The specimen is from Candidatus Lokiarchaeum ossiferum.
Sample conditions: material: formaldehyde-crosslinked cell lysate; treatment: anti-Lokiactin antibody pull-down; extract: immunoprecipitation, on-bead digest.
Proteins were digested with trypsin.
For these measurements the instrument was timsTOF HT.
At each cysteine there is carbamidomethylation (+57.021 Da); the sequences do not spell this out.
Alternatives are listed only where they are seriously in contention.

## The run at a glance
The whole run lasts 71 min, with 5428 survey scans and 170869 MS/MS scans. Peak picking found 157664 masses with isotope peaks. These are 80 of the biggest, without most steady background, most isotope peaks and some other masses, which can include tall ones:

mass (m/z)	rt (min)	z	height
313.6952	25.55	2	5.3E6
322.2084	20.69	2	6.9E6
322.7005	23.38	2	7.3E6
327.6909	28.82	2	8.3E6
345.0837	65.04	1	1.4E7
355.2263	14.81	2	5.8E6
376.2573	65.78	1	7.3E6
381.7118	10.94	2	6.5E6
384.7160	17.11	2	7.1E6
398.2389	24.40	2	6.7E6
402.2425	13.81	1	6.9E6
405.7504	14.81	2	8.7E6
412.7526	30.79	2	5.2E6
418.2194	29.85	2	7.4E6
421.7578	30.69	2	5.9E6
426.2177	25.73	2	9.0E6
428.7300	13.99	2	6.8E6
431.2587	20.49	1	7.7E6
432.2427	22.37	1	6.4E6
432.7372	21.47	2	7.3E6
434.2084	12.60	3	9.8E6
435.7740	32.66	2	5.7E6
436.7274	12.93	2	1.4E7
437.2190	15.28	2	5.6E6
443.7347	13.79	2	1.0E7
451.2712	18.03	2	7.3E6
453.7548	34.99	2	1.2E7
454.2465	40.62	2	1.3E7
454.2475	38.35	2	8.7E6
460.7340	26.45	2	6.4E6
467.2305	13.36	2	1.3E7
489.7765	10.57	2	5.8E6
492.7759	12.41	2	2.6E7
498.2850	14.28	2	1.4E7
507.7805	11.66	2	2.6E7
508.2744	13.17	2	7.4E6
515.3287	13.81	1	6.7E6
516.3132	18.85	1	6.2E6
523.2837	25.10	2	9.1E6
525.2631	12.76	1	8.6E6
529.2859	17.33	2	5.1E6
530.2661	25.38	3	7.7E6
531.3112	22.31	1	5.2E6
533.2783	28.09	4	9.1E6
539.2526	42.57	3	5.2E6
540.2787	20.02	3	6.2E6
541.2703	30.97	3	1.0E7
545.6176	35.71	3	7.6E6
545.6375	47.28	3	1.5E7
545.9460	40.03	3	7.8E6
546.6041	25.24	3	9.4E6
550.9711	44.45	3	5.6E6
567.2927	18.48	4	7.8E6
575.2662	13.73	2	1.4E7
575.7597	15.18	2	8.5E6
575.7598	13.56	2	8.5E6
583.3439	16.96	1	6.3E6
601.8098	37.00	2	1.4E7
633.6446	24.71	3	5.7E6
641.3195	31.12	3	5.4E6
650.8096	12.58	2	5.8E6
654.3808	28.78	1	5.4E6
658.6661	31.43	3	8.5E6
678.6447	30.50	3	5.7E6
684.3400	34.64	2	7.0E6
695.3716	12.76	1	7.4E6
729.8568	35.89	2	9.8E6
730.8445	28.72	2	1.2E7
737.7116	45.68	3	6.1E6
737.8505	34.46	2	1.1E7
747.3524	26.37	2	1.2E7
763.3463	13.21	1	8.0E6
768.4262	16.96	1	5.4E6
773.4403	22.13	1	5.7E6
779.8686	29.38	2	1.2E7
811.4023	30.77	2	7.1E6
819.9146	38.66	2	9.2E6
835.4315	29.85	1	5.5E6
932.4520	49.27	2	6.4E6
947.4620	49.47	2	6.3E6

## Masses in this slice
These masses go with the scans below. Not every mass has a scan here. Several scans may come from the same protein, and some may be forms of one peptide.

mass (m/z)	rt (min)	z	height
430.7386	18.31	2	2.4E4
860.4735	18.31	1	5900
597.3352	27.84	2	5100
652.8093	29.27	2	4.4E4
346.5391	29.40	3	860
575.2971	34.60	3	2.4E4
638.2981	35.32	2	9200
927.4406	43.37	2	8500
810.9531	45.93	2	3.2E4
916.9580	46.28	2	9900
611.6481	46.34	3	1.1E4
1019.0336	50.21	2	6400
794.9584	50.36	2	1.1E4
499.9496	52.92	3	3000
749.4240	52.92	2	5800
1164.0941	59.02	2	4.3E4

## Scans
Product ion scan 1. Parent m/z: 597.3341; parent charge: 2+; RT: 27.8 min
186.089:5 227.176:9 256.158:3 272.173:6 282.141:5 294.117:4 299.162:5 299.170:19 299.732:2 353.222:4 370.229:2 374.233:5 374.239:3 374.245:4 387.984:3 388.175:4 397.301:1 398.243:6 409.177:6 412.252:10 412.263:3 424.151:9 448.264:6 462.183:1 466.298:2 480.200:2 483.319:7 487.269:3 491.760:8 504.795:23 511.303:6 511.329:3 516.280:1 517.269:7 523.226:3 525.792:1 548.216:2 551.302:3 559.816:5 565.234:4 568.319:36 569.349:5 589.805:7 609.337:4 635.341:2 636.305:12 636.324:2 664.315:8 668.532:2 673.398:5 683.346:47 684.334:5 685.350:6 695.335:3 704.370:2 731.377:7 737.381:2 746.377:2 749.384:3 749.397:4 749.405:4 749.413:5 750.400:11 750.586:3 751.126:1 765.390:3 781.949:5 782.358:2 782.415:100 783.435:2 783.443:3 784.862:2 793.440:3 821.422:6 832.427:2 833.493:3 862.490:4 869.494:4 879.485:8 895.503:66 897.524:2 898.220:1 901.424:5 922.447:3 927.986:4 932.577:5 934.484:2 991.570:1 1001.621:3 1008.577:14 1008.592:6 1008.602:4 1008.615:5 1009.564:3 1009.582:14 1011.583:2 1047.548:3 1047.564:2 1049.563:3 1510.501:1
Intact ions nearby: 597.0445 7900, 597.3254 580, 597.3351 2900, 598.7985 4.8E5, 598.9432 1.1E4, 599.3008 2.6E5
Interpreted peaks:
* 186.089 = b2
* 227.176 = int. IL
* 282.141 = b3-NH3
* 299.170 = b3
* 374.239 = y3
* 412.252 = b4
* 504.795 = y9++
* 511.303 = y4
* 511.329 = b5
* 551.302 = y5-NH3
* 559.816 = y10-H2O++
* 568.319 = y5
* 683.346 = y6
* 765.390 = y7-NH3
* 782.415 = y7
* 895.503 = y8
* 934.484 = b9
* 991.570 = y9-NH3
* 1008.577 = y9
* 1047.564 = b10
Match: GQILVDGHNIK (very high)
Protein: Vitamin B12 import ATP-binding protein BtuD (NEF87_003970, A0ABY6HW00)

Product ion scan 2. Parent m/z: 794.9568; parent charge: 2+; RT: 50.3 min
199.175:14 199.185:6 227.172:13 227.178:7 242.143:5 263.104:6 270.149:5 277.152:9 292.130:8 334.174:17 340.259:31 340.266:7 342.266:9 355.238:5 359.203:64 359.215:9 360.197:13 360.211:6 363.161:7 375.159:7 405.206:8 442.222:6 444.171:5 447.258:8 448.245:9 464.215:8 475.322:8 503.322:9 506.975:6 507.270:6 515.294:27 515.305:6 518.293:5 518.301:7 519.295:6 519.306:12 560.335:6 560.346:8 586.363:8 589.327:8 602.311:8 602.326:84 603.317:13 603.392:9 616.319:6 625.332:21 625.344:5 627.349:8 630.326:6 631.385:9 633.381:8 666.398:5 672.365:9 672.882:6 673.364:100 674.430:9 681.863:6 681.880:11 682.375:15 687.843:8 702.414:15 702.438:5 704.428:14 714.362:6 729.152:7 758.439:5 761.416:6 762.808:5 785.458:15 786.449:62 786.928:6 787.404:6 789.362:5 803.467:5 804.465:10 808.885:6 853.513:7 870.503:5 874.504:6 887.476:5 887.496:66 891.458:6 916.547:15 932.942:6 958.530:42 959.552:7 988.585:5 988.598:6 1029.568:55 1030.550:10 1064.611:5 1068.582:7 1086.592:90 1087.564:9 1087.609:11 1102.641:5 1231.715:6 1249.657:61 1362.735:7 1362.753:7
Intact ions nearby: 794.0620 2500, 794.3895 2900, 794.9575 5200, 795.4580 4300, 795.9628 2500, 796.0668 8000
Interpreted peaks: -
Match: unidentified

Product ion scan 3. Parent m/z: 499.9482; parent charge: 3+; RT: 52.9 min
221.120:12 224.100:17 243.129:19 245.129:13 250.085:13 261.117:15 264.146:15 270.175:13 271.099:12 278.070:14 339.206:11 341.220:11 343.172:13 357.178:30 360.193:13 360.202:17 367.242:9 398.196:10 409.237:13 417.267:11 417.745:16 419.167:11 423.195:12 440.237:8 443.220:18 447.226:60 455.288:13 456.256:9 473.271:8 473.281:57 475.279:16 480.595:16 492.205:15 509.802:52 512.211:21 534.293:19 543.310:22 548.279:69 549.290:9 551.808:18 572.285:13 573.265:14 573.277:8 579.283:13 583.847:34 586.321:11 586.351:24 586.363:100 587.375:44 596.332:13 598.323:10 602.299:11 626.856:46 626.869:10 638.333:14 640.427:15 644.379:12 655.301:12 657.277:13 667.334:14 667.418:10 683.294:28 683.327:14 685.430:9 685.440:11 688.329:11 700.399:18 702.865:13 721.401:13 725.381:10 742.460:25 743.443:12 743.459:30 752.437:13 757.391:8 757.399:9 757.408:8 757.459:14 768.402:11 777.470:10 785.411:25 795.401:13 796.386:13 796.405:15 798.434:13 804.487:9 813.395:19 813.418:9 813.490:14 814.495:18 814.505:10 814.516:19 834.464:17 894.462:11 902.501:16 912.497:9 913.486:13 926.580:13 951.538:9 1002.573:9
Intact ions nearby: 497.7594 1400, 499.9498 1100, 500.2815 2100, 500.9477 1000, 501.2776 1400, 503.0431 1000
Interpreted peaks:
* 341.220 = int. ILN
* 343.172 = y3-NH3
* 357.178 = int. NLE
* 360.202 = y3
* 443.220 = b4
* 455.288 = y9-NH3++
* 456.256 = y4-NH3
* 473.281 = y4
* 586.363 = y5
* 667.334 = b6-H2O
* 685.440 = y6
* 742.460 = y7
* 785.411 = a8
* 795.401 = b8-H2O
* 796.386 = b8-NH3
* 813.418 = b8
* 813.490 = y8
* 894.462 = b9-H2O
* 926.580 = y9
Match: SQNLEIAGVILNAR (very high)
Protein: DRTGG domain-containing protein (NEF87_001704, A0ABY6HSH7)

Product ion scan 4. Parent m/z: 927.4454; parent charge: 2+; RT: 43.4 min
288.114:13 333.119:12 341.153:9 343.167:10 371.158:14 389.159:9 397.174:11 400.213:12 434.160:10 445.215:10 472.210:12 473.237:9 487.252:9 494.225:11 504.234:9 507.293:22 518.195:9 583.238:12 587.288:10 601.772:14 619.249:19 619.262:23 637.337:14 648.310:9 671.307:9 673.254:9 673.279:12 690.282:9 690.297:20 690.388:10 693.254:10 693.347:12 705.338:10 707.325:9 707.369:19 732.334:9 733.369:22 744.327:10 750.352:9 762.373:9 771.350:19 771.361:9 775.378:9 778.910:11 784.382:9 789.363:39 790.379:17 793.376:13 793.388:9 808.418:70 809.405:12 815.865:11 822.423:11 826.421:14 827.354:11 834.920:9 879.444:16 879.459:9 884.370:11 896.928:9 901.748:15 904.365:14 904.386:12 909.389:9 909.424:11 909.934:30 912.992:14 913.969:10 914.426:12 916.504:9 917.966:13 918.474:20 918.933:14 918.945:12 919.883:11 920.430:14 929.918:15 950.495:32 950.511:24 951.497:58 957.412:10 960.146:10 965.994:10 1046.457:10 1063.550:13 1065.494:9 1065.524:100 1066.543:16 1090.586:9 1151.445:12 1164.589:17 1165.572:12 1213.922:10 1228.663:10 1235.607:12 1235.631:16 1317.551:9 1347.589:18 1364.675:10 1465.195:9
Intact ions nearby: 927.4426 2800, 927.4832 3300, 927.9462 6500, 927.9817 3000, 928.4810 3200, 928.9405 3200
Interpreted peaks:
* 288.114 = b3
* 371.158 = b4-H2O
* 472.210 = b5-H2O
* 507.293 = y4
* 619.262 = b6
* 690.297 = b7
* 707.369 = y6
* 733.369 = y14++
* 771.350 = b8-H2O
* 775.378 = y15-NH3++
* 789.363 = b8
* 808.418 = y7
* 879.459 = y8
* 904.386 = b9
* 918.933 = p-NH3++
* 950.495 = y9
* 957.412 = b10-H2O
* 1046.457 = b11
* 1065.524 = y10
* 1164.589 = y11
* 1235.631 = y12
* 1347.589 = b14
* 1364.675 = y13
Match: GETTTEAVDAATAENVFK (moderate)

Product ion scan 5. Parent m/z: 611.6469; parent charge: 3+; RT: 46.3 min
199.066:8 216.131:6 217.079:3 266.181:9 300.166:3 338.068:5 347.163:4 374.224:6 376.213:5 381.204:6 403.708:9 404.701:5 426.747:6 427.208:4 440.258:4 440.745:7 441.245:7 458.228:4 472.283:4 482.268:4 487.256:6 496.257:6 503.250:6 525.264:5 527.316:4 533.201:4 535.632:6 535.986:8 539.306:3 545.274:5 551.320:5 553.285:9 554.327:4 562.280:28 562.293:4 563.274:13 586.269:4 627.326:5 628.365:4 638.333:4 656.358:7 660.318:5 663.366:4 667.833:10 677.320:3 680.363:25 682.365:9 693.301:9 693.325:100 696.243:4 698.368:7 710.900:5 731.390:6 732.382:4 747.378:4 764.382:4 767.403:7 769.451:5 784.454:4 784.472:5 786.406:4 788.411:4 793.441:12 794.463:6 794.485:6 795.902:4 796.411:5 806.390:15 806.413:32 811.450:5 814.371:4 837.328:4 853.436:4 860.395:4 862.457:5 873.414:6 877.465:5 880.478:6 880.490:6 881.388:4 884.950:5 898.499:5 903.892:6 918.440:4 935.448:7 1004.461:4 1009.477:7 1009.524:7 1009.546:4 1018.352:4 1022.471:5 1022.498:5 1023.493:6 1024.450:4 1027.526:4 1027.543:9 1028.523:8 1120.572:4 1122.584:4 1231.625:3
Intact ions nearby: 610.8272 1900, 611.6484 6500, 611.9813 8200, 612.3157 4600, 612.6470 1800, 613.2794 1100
Interpreted peaks:
* 217.079 = int. SE
* 347.163 = y7++
* 376.213 = y4
* 403.708 = y8++
* 440.745 = b8-H2O++
* 441.245 = b8-H2O++ isotope
* 482.268 = b4-H2O
* 562.280 = y6
* 562.293 = b10-NH3++
* 627.326 = b11-H2O++
* 680.363 = b6-H2O
* 693.325 = y7
* 698.368 = b6
* 731.390 = y14++
* 788.411 = y8-H2O
* 793.441 = b7-H2O
* 795.902 = y15++
* 796.411 = y15++ isotope
* 806.413 = y8
* 811.450 = b7
* 880.478 = b8-H2O
* 898.499 = b8
* 918.440 = y9-NH3
* 935.448 = y9
* 1004.461 = y10-H2O
* 1009.524 = b9-H2O
* 1022.471 = y10
* 1027.526 = b9
* 1122.584 = b10-H2O
Match: ELEKPTISEIMDATGAK (very high)
Protein: DRTGG domain-containing protein (NEF87_001704, A0ABY6HSH7)

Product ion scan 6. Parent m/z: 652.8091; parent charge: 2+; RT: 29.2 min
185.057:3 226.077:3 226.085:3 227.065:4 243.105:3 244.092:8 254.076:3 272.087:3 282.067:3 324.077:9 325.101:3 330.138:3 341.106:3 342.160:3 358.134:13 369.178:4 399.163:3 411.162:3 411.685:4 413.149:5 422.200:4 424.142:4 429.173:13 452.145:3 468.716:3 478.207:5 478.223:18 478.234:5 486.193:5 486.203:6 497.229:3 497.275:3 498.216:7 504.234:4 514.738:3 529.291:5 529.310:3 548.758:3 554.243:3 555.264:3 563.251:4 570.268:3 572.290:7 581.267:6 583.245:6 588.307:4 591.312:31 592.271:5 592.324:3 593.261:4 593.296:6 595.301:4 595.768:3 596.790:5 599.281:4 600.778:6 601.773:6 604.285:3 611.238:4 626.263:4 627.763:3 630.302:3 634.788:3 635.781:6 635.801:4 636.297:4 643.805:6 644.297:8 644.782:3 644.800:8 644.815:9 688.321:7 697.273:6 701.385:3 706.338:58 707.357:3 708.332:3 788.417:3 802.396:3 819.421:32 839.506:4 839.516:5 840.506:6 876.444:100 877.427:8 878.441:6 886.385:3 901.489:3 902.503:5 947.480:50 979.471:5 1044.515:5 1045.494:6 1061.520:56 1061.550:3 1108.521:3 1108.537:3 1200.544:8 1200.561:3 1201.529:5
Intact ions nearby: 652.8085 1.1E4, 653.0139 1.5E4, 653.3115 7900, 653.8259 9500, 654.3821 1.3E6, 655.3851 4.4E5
Interpreted peaks:
* 226.085 = b2-NH3
* 243.105 = b2
* 244.092 = int. DAG
* 330.138 = a3
* 341.106 = b3-NH3
* 358.134 = b3
* 411.162 = b4-H2O
* 429.173 = b4
* 486.193 = b5
* 498.216 = b10++
* 643.805 = p-H2O++
* 644.297 = p-NH3++
* 644.800 = p-NH3++ isotope
* 802.396 = y7-NH3
* 819.421 = y7
* 876.444 = y8
* 947.480 = y9
* 1045.494 = y10-NH3
Match: (carb)-AQDAGMGIHAYK (very low)
Protein: Aminopeptidase (NEF87_002142, A0ABY6HQT5), if the peptide is right

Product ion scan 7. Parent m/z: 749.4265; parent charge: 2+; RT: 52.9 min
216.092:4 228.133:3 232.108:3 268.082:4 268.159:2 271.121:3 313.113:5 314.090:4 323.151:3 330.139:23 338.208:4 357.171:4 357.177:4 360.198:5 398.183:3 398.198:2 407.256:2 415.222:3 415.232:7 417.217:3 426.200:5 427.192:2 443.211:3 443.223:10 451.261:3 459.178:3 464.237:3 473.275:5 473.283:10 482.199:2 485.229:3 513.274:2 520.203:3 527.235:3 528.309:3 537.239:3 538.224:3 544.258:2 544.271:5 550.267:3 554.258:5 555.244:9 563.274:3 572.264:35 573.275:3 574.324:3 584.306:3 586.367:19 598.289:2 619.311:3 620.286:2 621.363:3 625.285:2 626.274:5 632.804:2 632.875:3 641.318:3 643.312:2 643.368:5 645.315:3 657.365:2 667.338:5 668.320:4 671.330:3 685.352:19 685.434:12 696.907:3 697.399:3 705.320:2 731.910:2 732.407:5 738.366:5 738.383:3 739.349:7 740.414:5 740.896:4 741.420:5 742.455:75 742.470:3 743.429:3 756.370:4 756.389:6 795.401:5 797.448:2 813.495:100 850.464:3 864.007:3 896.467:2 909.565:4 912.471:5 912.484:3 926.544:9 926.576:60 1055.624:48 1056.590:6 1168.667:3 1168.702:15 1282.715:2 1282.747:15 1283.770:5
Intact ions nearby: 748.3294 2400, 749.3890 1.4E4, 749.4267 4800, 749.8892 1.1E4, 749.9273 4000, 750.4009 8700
Same neutral mass as scan 3, at another charge and at about the same time. The peaks in common include scan 3's b4, y3, y4, y5, y6, y7, y8 and y9.
Interpreted peaks:
* 228.133 = int. NL
* 313.113 = b3-NH3
* 330.139 = b3
* 357.177 = int. NLE
* 360.198 = y3
* 415.232 = a4
* 426.200 = b4-NH3
* 443.223 = b4
* 473.283 = y4
* 528.309 = y10++
* 544.271 = a5
* 554.258 = b5-H2O
* 555.244 = b5-NH3
* 572.264 = b5
* 586.367 = y5
* 632.875 = y12-H2O++
* 667.338 = b6-H2O
* 668.320 = b6-NH3
* 685.352 = b6
* 685.434 = y6
* 696.907 = y13-H2O++
* 697.399 = y13-NH3++
* 738.383 = b7-H2O
* 740.414 = p-H2O++
* 742.455 = y7
* 756.389 = b7
* 795.401 = b8-H2O
* 813.495 = y8
* 912.484 = b9
* 926.576 = y9
* 1055.624 = y10
* 1168.702 = y11
* 1282.747 = y12
Match: SQNLEIAGVILNAR (very high)
Protein: DRTGG domain-containing protein (NEF87_001704, A0ABY6HSH7)

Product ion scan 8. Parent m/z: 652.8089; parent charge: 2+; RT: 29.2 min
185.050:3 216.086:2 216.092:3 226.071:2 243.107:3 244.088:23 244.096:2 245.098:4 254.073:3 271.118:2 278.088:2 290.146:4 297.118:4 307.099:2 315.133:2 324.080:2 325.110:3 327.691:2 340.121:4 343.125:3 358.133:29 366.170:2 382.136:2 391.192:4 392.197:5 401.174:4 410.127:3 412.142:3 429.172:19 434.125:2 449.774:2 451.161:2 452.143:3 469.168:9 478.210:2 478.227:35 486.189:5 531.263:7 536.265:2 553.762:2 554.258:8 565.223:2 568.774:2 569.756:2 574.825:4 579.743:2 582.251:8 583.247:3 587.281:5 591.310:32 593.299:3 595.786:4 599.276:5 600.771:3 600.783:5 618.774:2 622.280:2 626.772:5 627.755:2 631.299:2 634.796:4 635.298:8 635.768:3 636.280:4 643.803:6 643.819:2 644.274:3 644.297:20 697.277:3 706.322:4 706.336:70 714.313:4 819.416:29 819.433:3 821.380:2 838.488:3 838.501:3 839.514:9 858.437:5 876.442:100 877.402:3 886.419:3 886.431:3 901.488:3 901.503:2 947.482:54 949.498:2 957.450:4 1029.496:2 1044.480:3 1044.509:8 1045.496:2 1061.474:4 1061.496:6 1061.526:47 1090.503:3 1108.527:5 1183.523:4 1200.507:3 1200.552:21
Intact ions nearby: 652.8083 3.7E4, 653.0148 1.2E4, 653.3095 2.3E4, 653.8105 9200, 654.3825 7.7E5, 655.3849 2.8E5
Interpreted peaks:
* 243.107 = b2
* 340.121 = b3-H2O
* 358.133 = b3
* 401.174 = a4
* 412.142 = b4-NH3
* 429.172 = b4
* 469.168 = b5-NH3
* 486.189 = b5
* 579.743 = b11++
* 587.281 = y11-NH3++
* 595.786 = y11++
* 643.803 = p-H2O++
* 644.297 = p-NH3++
* 819.416 = y7
* 876.442 = y8
* 947.482 = y9
* 1044.480 = y10-H2O
* 1045.496 = y10-NH3
Match: (carb)-AQDAGMGIHAYK (high)
Protein: Aminopeptidase (NEF87_002142, A0ABY6HQT5)

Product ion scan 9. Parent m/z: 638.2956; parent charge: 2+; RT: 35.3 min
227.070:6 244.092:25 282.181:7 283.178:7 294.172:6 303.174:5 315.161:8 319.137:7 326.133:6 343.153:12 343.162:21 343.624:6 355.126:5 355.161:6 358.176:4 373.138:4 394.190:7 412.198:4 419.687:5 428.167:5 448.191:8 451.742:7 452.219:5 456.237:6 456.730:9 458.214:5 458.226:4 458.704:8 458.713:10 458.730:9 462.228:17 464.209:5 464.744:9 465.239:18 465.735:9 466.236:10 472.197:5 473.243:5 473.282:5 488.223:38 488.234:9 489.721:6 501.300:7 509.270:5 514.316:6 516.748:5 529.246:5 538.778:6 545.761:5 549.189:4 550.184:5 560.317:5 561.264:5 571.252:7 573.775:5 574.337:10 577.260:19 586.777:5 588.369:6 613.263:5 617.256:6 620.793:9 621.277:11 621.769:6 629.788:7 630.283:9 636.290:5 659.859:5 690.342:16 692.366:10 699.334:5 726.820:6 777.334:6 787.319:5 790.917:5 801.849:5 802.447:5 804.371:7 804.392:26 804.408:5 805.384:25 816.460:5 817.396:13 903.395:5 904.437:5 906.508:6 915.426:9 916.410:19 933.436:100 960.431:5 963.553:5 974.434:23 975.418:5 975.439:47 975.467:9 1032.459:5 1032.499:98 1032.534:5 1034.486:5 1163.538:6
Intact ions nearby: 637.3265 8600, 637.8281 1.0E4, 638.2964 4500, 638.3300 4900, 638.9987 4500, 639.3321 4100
Interpreted peaks:
* 227.070 = b2-NH3
* 244.092 = b2
* 315.161 = a3
* 326.133 = b3-NH3
* 343.162 = b3
* 394.190 = y6-NH3++
* 458.214 = y7-H2O++
* 458.704 = y7-NH3++
* 462.228 = y3
* 472.197 = b4
* 516.748 = y8++
* 577.260 = y4
* 629.788 = p-NH3++
* 630.283 = p-NH3++ isotope
* 690.342 = y5
* 699.334 = b6
* 804.392 = y6
* 915.426 = y7-H2O
* 916.410 = y7-NH3
* 933.436 = y7
* 1032.499 = y8
Match: DQVENLDWEK (very high)
Protein: DRTGG domain-containing protein (NEF87_001704, A0ABY6HSH7)

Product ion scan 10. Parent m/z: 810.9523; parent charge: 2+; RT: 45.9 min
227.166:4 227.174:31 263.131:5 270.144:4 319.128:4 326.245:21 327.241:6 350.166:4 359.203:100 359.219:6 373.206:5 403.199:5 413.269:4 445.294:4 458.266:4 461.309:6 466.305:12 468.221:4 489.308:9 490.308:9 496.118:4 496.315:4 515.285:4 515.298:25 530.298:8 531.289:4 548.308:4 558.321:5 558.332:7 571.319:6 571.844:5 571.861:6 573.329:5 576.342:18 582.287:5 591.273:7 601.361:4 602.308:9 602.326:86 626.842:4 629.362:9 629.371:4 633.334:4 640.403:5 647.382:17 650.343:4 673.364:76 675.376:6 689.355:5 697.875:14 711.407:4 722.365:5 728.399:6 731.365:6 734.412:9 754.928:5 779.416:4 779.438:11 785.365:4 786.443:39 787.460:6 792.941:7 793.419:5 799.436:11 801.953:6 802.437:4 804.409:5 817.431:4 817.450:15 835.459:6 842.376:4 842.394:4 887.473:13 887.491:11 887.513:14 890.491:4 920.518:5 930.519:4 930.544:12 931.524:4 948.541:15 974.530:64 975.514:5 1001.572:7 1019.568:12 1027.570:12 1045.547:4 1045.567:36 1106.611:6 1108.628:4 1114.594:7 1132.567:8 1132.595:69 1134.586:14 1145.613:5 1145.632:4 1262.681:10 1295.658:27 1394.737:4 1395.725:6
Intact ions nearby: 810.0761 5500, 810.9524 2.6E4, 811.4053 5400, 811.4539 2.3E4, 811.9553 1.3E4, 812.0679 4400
Interpreted peaks:
* 227.174 = b2
* 359.203 = y3
* 373.206 = int. STLA
* 458.266 = y4
* 515.298 = y5
* 573.329 = b11-H2O++
* 602.326 = y6
* 629.371 = b5-H2O
* 647.382 = b5
* 673.364 = y7
* 689.355 = y13-NH3++
* 697.875 = y13++
* 734.412 = b6
* 786.443 = y8
* 801.953 = p-H2O++
* 802.437 = p-NH3++
* 817.450 = b7-H2O
* 835.459 = b7
* 887.491 = y9
* 930.544 = b8-H2O
* 931.524 = b8-NH3
* 948.541 = b8
* 974.530 = y10
* 1001.572 = b9-H2O
* 1019.568 = b9
* 1106.611 = b10
* 1145.632 = b11-H2O
* 1394.737 = y13
Match: LIYRTSTLASGVPSR (very high)

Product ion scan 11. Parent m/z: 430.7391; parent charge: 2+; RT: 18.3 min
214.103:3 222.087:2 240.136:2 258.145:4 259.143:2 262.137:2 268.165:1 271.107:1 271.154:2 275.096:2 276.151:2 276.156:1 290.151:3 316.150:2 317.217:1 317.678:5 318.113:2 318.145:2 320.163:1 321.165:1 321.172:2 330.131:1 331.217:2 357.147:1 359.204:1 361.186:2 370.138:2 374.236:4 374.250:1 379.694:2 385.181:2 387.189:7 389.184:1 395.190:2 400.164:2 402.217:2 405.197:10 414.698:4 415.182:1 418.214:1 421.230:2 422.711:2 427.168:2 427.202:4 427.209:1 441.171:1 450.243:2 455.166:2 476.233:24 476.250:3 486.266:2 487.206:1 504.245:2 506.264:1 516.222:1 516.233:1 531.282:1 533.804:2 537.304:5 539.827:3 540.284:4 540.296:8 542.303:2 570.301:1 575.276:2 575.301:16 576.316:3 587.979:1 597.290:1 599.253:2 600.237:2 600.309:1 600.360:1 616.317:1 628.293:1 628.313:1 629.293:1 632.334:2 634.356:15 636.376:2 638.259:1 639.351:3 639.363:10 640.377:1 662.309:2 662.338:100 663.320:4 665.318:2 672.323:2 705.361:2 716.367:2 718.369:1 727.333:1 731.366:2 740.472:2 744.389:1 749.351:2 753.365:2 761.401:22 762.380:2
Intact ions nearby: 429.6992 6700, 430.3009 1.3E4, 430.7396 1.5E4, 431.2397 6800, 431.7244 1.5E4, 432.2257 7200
Interpreted peaks:
* 258.145 = y2-H2O
* 268.165 = b3-H2O
* 276.156 = y2
* 330.131 = int. AEE
* 387.189 = y3-H2O
* 405.197 = y3
* 476.233 = y4
* 575.301 = y5
* 662.338 = y6
* 761.401 = y7
Match: VVSVAEEK (very high)
Protein: DRTGG domain-containing protein (NEF87_001704, A0ABY6HSH7)

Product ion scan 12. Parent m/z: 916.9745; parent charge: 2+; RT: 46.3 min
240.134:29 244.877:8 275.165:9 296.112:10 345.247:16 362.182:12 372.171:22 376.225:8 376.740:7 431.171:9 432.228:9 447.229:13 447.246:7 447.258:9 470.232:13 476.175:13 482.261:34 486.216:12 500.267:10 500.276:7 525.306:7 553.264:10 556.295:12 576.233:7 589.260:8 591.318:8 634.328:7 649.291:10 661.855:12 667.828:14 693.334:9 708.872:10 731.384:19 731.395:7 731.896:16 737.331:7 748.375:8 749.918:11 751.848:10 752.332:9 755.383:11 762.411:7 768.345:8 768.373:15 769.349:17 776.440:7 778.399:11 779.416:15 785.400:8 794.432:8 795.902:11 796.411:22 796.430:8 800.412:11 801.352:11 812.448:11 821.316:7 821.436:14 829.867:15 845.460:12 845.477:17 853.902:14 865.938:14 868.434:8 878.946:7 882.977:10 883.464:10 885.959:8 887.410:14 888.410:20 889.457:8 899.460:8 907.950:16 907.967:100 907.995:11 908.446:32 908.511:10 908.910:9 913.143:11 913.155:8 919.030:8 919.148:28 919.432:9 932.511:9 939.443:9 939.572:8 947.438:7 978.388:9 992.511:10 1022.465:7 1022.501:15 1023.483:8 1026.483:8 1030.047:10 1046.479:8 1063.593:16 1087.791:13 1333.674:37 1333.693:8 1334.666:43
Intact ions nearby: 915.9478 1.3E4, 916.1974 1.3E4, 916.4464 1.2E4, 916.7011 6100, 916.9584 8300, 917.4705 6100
Same neutral mass as scan 5, at another charge and at about the same time. The peaks in common include scan 5's y7, y10, y14++ and y15++.
Interpreted peaks:
* 372.171 = b3
* 376.225 = y4
* 447.258 = y5
* 482.261 = b4-H2O
* 500.267 = b4
* 693.334 = y7
* 731.384 = y14++
* 794.432 = b7-NH3
* 795.902 = y15++
* 907.967 = p-H2O++
* 908.446 = p-NH3++
* 1022.465 = y10
* 1333.674 = y13
* 1334.666 = y13 isotope
Match: ELEKPTISEIMDATGAK (high)
Protein: DRTGG domain-containing protein (NEF87_001704, A0ABY6HSH7)

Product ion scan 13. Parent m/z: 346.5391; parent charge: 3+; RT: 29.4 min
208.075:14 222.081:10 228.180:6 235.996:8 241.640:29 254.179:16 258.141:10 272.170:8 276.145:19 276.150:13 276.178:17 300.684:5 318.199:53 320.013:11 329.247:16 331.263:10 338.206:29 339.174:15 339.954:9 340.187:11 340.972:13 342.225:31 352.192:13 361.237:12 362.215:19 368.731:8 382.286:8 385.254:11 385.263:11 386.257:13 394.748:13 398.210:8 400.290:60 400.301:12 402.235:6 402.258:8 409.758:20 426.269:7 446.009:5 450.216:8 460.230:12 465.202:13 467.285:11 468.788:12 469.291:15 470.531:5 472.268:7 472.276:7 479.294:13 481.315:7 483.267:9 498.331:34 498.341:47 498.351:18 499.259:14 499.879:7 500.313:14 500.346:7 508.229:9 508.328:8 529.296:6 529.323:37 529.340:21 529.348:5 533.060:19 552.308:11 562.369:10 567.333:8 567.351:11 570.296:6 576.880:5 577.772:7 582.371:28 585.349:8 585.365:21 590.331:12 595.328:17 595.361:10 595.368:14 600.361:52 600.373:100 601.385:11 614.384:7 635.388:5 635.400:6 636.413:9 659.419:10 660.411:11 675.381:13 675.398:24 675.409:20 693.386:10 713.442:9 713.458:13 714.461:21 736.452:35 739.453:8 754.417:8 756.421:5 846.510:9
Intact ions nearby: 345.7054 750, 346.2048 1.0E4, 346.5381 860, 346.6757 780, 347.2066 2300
Interpreted peaks:
* 272.170 = y2
* 318.199 = y5++
* 368.731 = y6++
* 385.254 = y3
* 468.788 = y8++
* 481.315 = y4-NH3
* 498.341 = y4
* 635.400 = y5
* 736.452 = y6
Match: TTVTHLIPR (high)
Protein: Vitamin B12 import ATP-binding protein BtuD (NEF87_003970, A0ABY6HW00)

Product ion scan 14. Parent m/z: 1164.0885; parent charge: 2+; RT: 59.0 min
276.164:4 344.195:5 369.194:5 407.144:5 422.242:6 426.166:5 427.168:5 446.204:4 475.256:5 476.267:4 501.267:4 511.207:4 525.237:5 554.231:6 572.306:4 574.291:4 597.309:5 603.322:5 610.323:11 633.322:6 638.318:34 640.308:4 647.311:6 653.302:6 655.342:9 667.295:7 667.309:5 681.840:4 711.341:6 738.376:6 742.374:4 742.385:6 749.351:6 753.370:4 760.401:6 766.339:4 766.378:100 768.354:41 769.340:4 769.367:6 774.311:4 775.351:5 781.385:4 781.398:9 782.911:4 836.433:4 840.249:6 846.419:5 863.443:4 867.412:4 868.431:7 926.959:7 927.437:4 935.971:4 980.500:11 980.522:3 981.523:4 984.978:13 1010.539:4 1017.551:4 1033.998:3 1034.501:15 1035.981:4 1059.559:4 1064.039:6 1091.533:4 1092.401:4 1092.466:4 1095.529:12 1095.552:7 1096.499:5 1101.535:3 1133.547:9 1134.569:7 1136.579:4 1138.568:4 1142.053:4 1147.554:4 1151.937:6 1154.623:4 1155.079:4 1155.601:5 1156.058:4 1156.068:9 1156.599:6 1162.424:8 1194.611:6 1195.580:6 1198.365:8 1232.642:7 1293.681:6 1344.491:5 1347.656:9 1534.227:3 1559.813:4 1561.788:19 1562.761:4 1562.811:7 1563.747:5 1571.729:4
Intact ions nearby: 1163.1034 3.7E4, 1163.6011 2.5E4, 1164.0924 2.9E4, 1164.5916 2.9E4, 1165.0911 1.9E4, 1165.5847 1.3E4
Interpreted peaks:
* 422.242 = y3
* 446.204 = int. YQPG
* 475.256 = b4
* 610.323 = a5
* 638.318 = b5
* 711.341 = y6
* 749.351 = b6-NH3
* 766.378 = b6
* 768.354 = y7
* 781.398 = y15++
* 836.433 = y16-H2O++
* 846.419 = b7-NH3
* 863.443 = b7
* 867.412 = y8
* 926.959 = y17++
* 980.500 = y9
* 1033.998 = y19++
* 1034.501 = b9
* 1095.529 = y10
* 1133.547 = b10
* 1155.079 = p-H2O++
* 1194.611 = y11
* 1232.642 = b11
* 1293.681 = y12
* 1347.656 = b12
* 1559.813 = b14
* 1561.788 = y15
Match: FLVDYQPGNVVDIVGDSSFQK (very high)
Protein: Large ribosomal subunit protein eL21 (rpl21e, A0ABY6HTB8)

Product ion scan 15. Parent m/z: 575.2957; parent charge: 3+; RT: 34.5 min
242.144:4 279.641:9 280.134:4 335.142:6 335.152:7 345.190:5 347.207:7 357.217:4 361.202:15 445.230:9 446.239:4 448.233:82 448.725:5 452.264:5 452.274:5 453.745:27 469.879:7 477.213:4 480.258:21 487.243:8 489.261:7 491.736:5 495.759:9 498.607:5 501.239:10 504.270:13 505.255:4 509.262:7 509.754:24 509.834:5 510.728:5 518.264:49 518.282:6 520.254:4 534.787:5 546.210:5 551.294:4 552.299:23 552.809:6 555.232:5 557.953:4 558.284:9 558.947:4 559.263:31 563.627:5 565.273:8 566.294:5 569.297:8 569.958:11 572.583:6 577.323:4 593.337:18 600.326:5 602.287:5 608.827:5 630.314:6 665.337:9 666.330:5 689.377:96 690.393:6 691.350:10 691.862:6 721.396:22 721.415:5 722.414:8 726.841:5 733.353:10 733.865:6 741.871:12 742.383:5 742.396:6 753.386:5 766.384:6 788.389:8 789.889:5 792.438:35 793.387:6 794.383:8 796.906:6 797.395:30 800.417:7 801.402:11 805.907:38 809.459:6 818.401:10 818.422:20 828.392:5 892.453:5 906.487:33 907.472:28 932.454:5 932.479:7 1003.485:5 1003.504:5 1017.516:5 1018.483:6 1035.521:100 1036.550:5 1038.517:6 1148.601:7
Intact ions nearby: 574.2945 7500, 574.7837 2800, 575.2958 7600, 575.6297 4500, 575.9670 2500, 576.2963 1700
Interpreted peaks:
* 280.134 = y4-NH3++
* 335.152 = y2
* 345.190 = y5++
* 361.202 = b6++
* 445.230 = b8-NH3++
* 448.233 = y3
* 452.264 = a4
* 453.745 = b8++
* 480.258 = b4
* 509.262 = b9-H2O++
* 509.754 = b9-NH3++
* 518.264 = b9++
* 558.284 = y4-H2O
* 559.263 = y4-NH3
* 566.294 = b10-NH3++
* 569.297 = p-H2O+++
* 593.337 = b5
* 630.314 = b11-NH3++
* 689.377 = y5
* 691.350 = y11++
* 721.396 = b6
* 733.353 = y12-NH3++
* 741.871 = y12++
* 766.384 = b13-H2O++
* 792.438 = b7
* 796.906 = y13-H2O++
* 797.395 = y13-NH3++
* 800.417 = y6-H2O
* 801.402 = y6-NH3
* 805.907 = y13++
* 818.422 = y6
* 906.487 = b8
* 932.454 = y7
* 1003.504 = y8
* 1017.516 = b9-H2O
* 1018.483 = b9-NH3
* 1035.521 = b9
* 1148.601 = b10
Match: IQTHIQANEIQICR (high)
Protein: DRTGG domain-containing protein (NEF87_001704, A0ABY6HSH7)

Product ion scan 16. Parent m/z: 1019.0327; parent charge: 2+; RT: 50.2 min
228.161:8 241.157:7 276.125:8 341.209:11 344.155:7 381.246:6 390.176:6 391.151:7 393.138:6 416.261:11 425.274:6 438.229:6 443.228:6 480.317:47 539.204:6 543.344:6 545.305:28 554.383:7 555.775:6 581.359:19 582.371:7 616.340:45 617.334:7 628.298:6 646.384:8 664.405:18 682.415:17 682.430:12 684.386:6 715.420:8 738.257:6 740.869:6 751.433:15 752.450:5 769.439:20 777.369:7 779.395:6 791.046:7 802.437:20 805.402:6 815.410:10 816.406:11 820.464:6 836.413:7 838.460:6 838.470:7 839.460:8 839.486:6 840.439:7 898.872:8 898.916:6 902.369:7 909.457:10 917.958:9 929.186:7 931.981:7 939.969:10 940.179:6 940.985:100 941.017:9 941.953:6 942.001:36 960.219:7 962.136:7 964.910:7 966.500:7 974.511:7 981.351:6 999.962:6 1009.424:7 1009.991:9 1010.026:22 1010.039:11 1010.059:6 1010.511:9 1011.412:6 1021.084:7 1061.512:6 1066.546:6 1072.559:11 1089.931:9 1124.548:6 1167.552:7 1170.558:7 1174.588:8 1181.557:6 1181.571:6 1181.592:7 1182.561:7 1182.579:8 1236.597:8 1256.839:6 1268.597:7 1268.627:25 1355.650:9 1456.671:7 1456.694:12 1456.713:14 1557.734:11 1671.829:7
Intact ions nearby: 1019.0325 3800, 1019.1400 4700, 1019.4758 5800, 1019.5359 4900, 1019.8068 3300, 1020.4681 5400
Interpreted peaks:
* 416.261 = y3
* 425.274 = int. PLLT
* 480.317 = b5
* 545.305 = y4
* 581.359 = b6
* 616.340 = y5
* 664.405 = b7-H2O
* 682.415 = b7
* 715.420 = y6
* 751.433 = b8-H2O
* 769.439 = b8
* 802.437 = y7
* 838.470 = b9-H2O
* 931.981 = y17-H2O++
* 940.985 = y17++
* 1010.026 = p-H2O++
* 1010.511 = p-NH3++
* 1066.546 = y9
* 1072.559 = b11
* 1181.571 = y10
* 1182.579 = y10 isotope
* 1268.597 = y11
* 1355.650 = y12
* 1456.694 = y13
* 1557.734 = y14
Match: GVPLLTTSSDTYSVAEQIR (very high)
Protein: DRTGG domain-containing protein (NEF87_001704, A0ABY6HSH7)

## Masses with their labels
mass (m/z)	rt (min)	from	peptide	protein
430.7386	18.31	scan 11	VVSVAEEK	DRTGG domain-containing protein (A0ABY6HSH7)
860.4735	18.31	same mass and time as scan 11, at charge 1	VVSVAEEK	DRTGG domain-containing protein (A0ABY6HSH7)
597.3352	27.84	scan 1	GQILVDGHNIK	Vitamin B12 import ATP-binding protein BtuD (A0ABY6HW00)
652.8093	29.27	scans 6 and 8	(carb)-AQDAGMGIHAYK	Aminopeptidase (A0ABY6HQT5)
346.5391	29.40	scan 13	TTVTHLIPR	Vitamin B12 import ATP-binding protein BtuD (A0ABY6HW00)
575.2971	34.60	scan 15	IQTHIQANEIQICR	DRTGG domain-containing protein (A0ABY6HSH7)
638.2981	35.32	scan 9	DQVENLDWEK	DRTGG domain-containing protein (A0ABY6HSH7)
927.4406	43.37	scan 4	GETTTEAVDAATAENVFK (uncertain)	-
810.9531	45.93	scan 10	LIYRTSTLASGVPSR	-
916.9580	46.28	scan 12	ELEKPTISEIMDATGAK	DRTGG domain-containing protein (A0ABY6HSH7)
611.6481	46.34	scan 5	ELEKPTISEIMDATGAK	DRTGG domain-containing protein (A0ABY6HSH7)
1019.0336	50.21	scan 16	GVPLLTTSSDTYSVAEQIR	DRTGG domain-containing protein (A0ABY6HSH7)
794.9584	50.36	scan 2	unknown	-
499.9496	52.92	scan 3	SQNLEIAGVILNAR	DRTGG domain-containing protein (A0ABY6HSH7)
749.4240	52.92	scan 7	SQNLEIAGVILNAR	DRTGG domain-containing protein (A0ABY6HSH7)
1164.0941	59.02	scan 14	FLVDYQPGNVVDIVGDSSFQK	rpl21e

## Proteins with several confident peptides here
- Scans 1 and 13: 2 peptides of Vitamin B12 import ATP-binding protein BtuD (NEF87_003970, A0ABY6HW00). These scans cover residues 376-384 and 391-401 of its 582 residues.
- Scans 3, 5, 7, 9, 11, 12, 15 and 16: 6 peptides of DRTGG domain-containing protein (NEF87_001704, A0ABY6HSH7). These scans cover residues 165-178, 210-226, 298-324 and 326-349 of its 352 residues.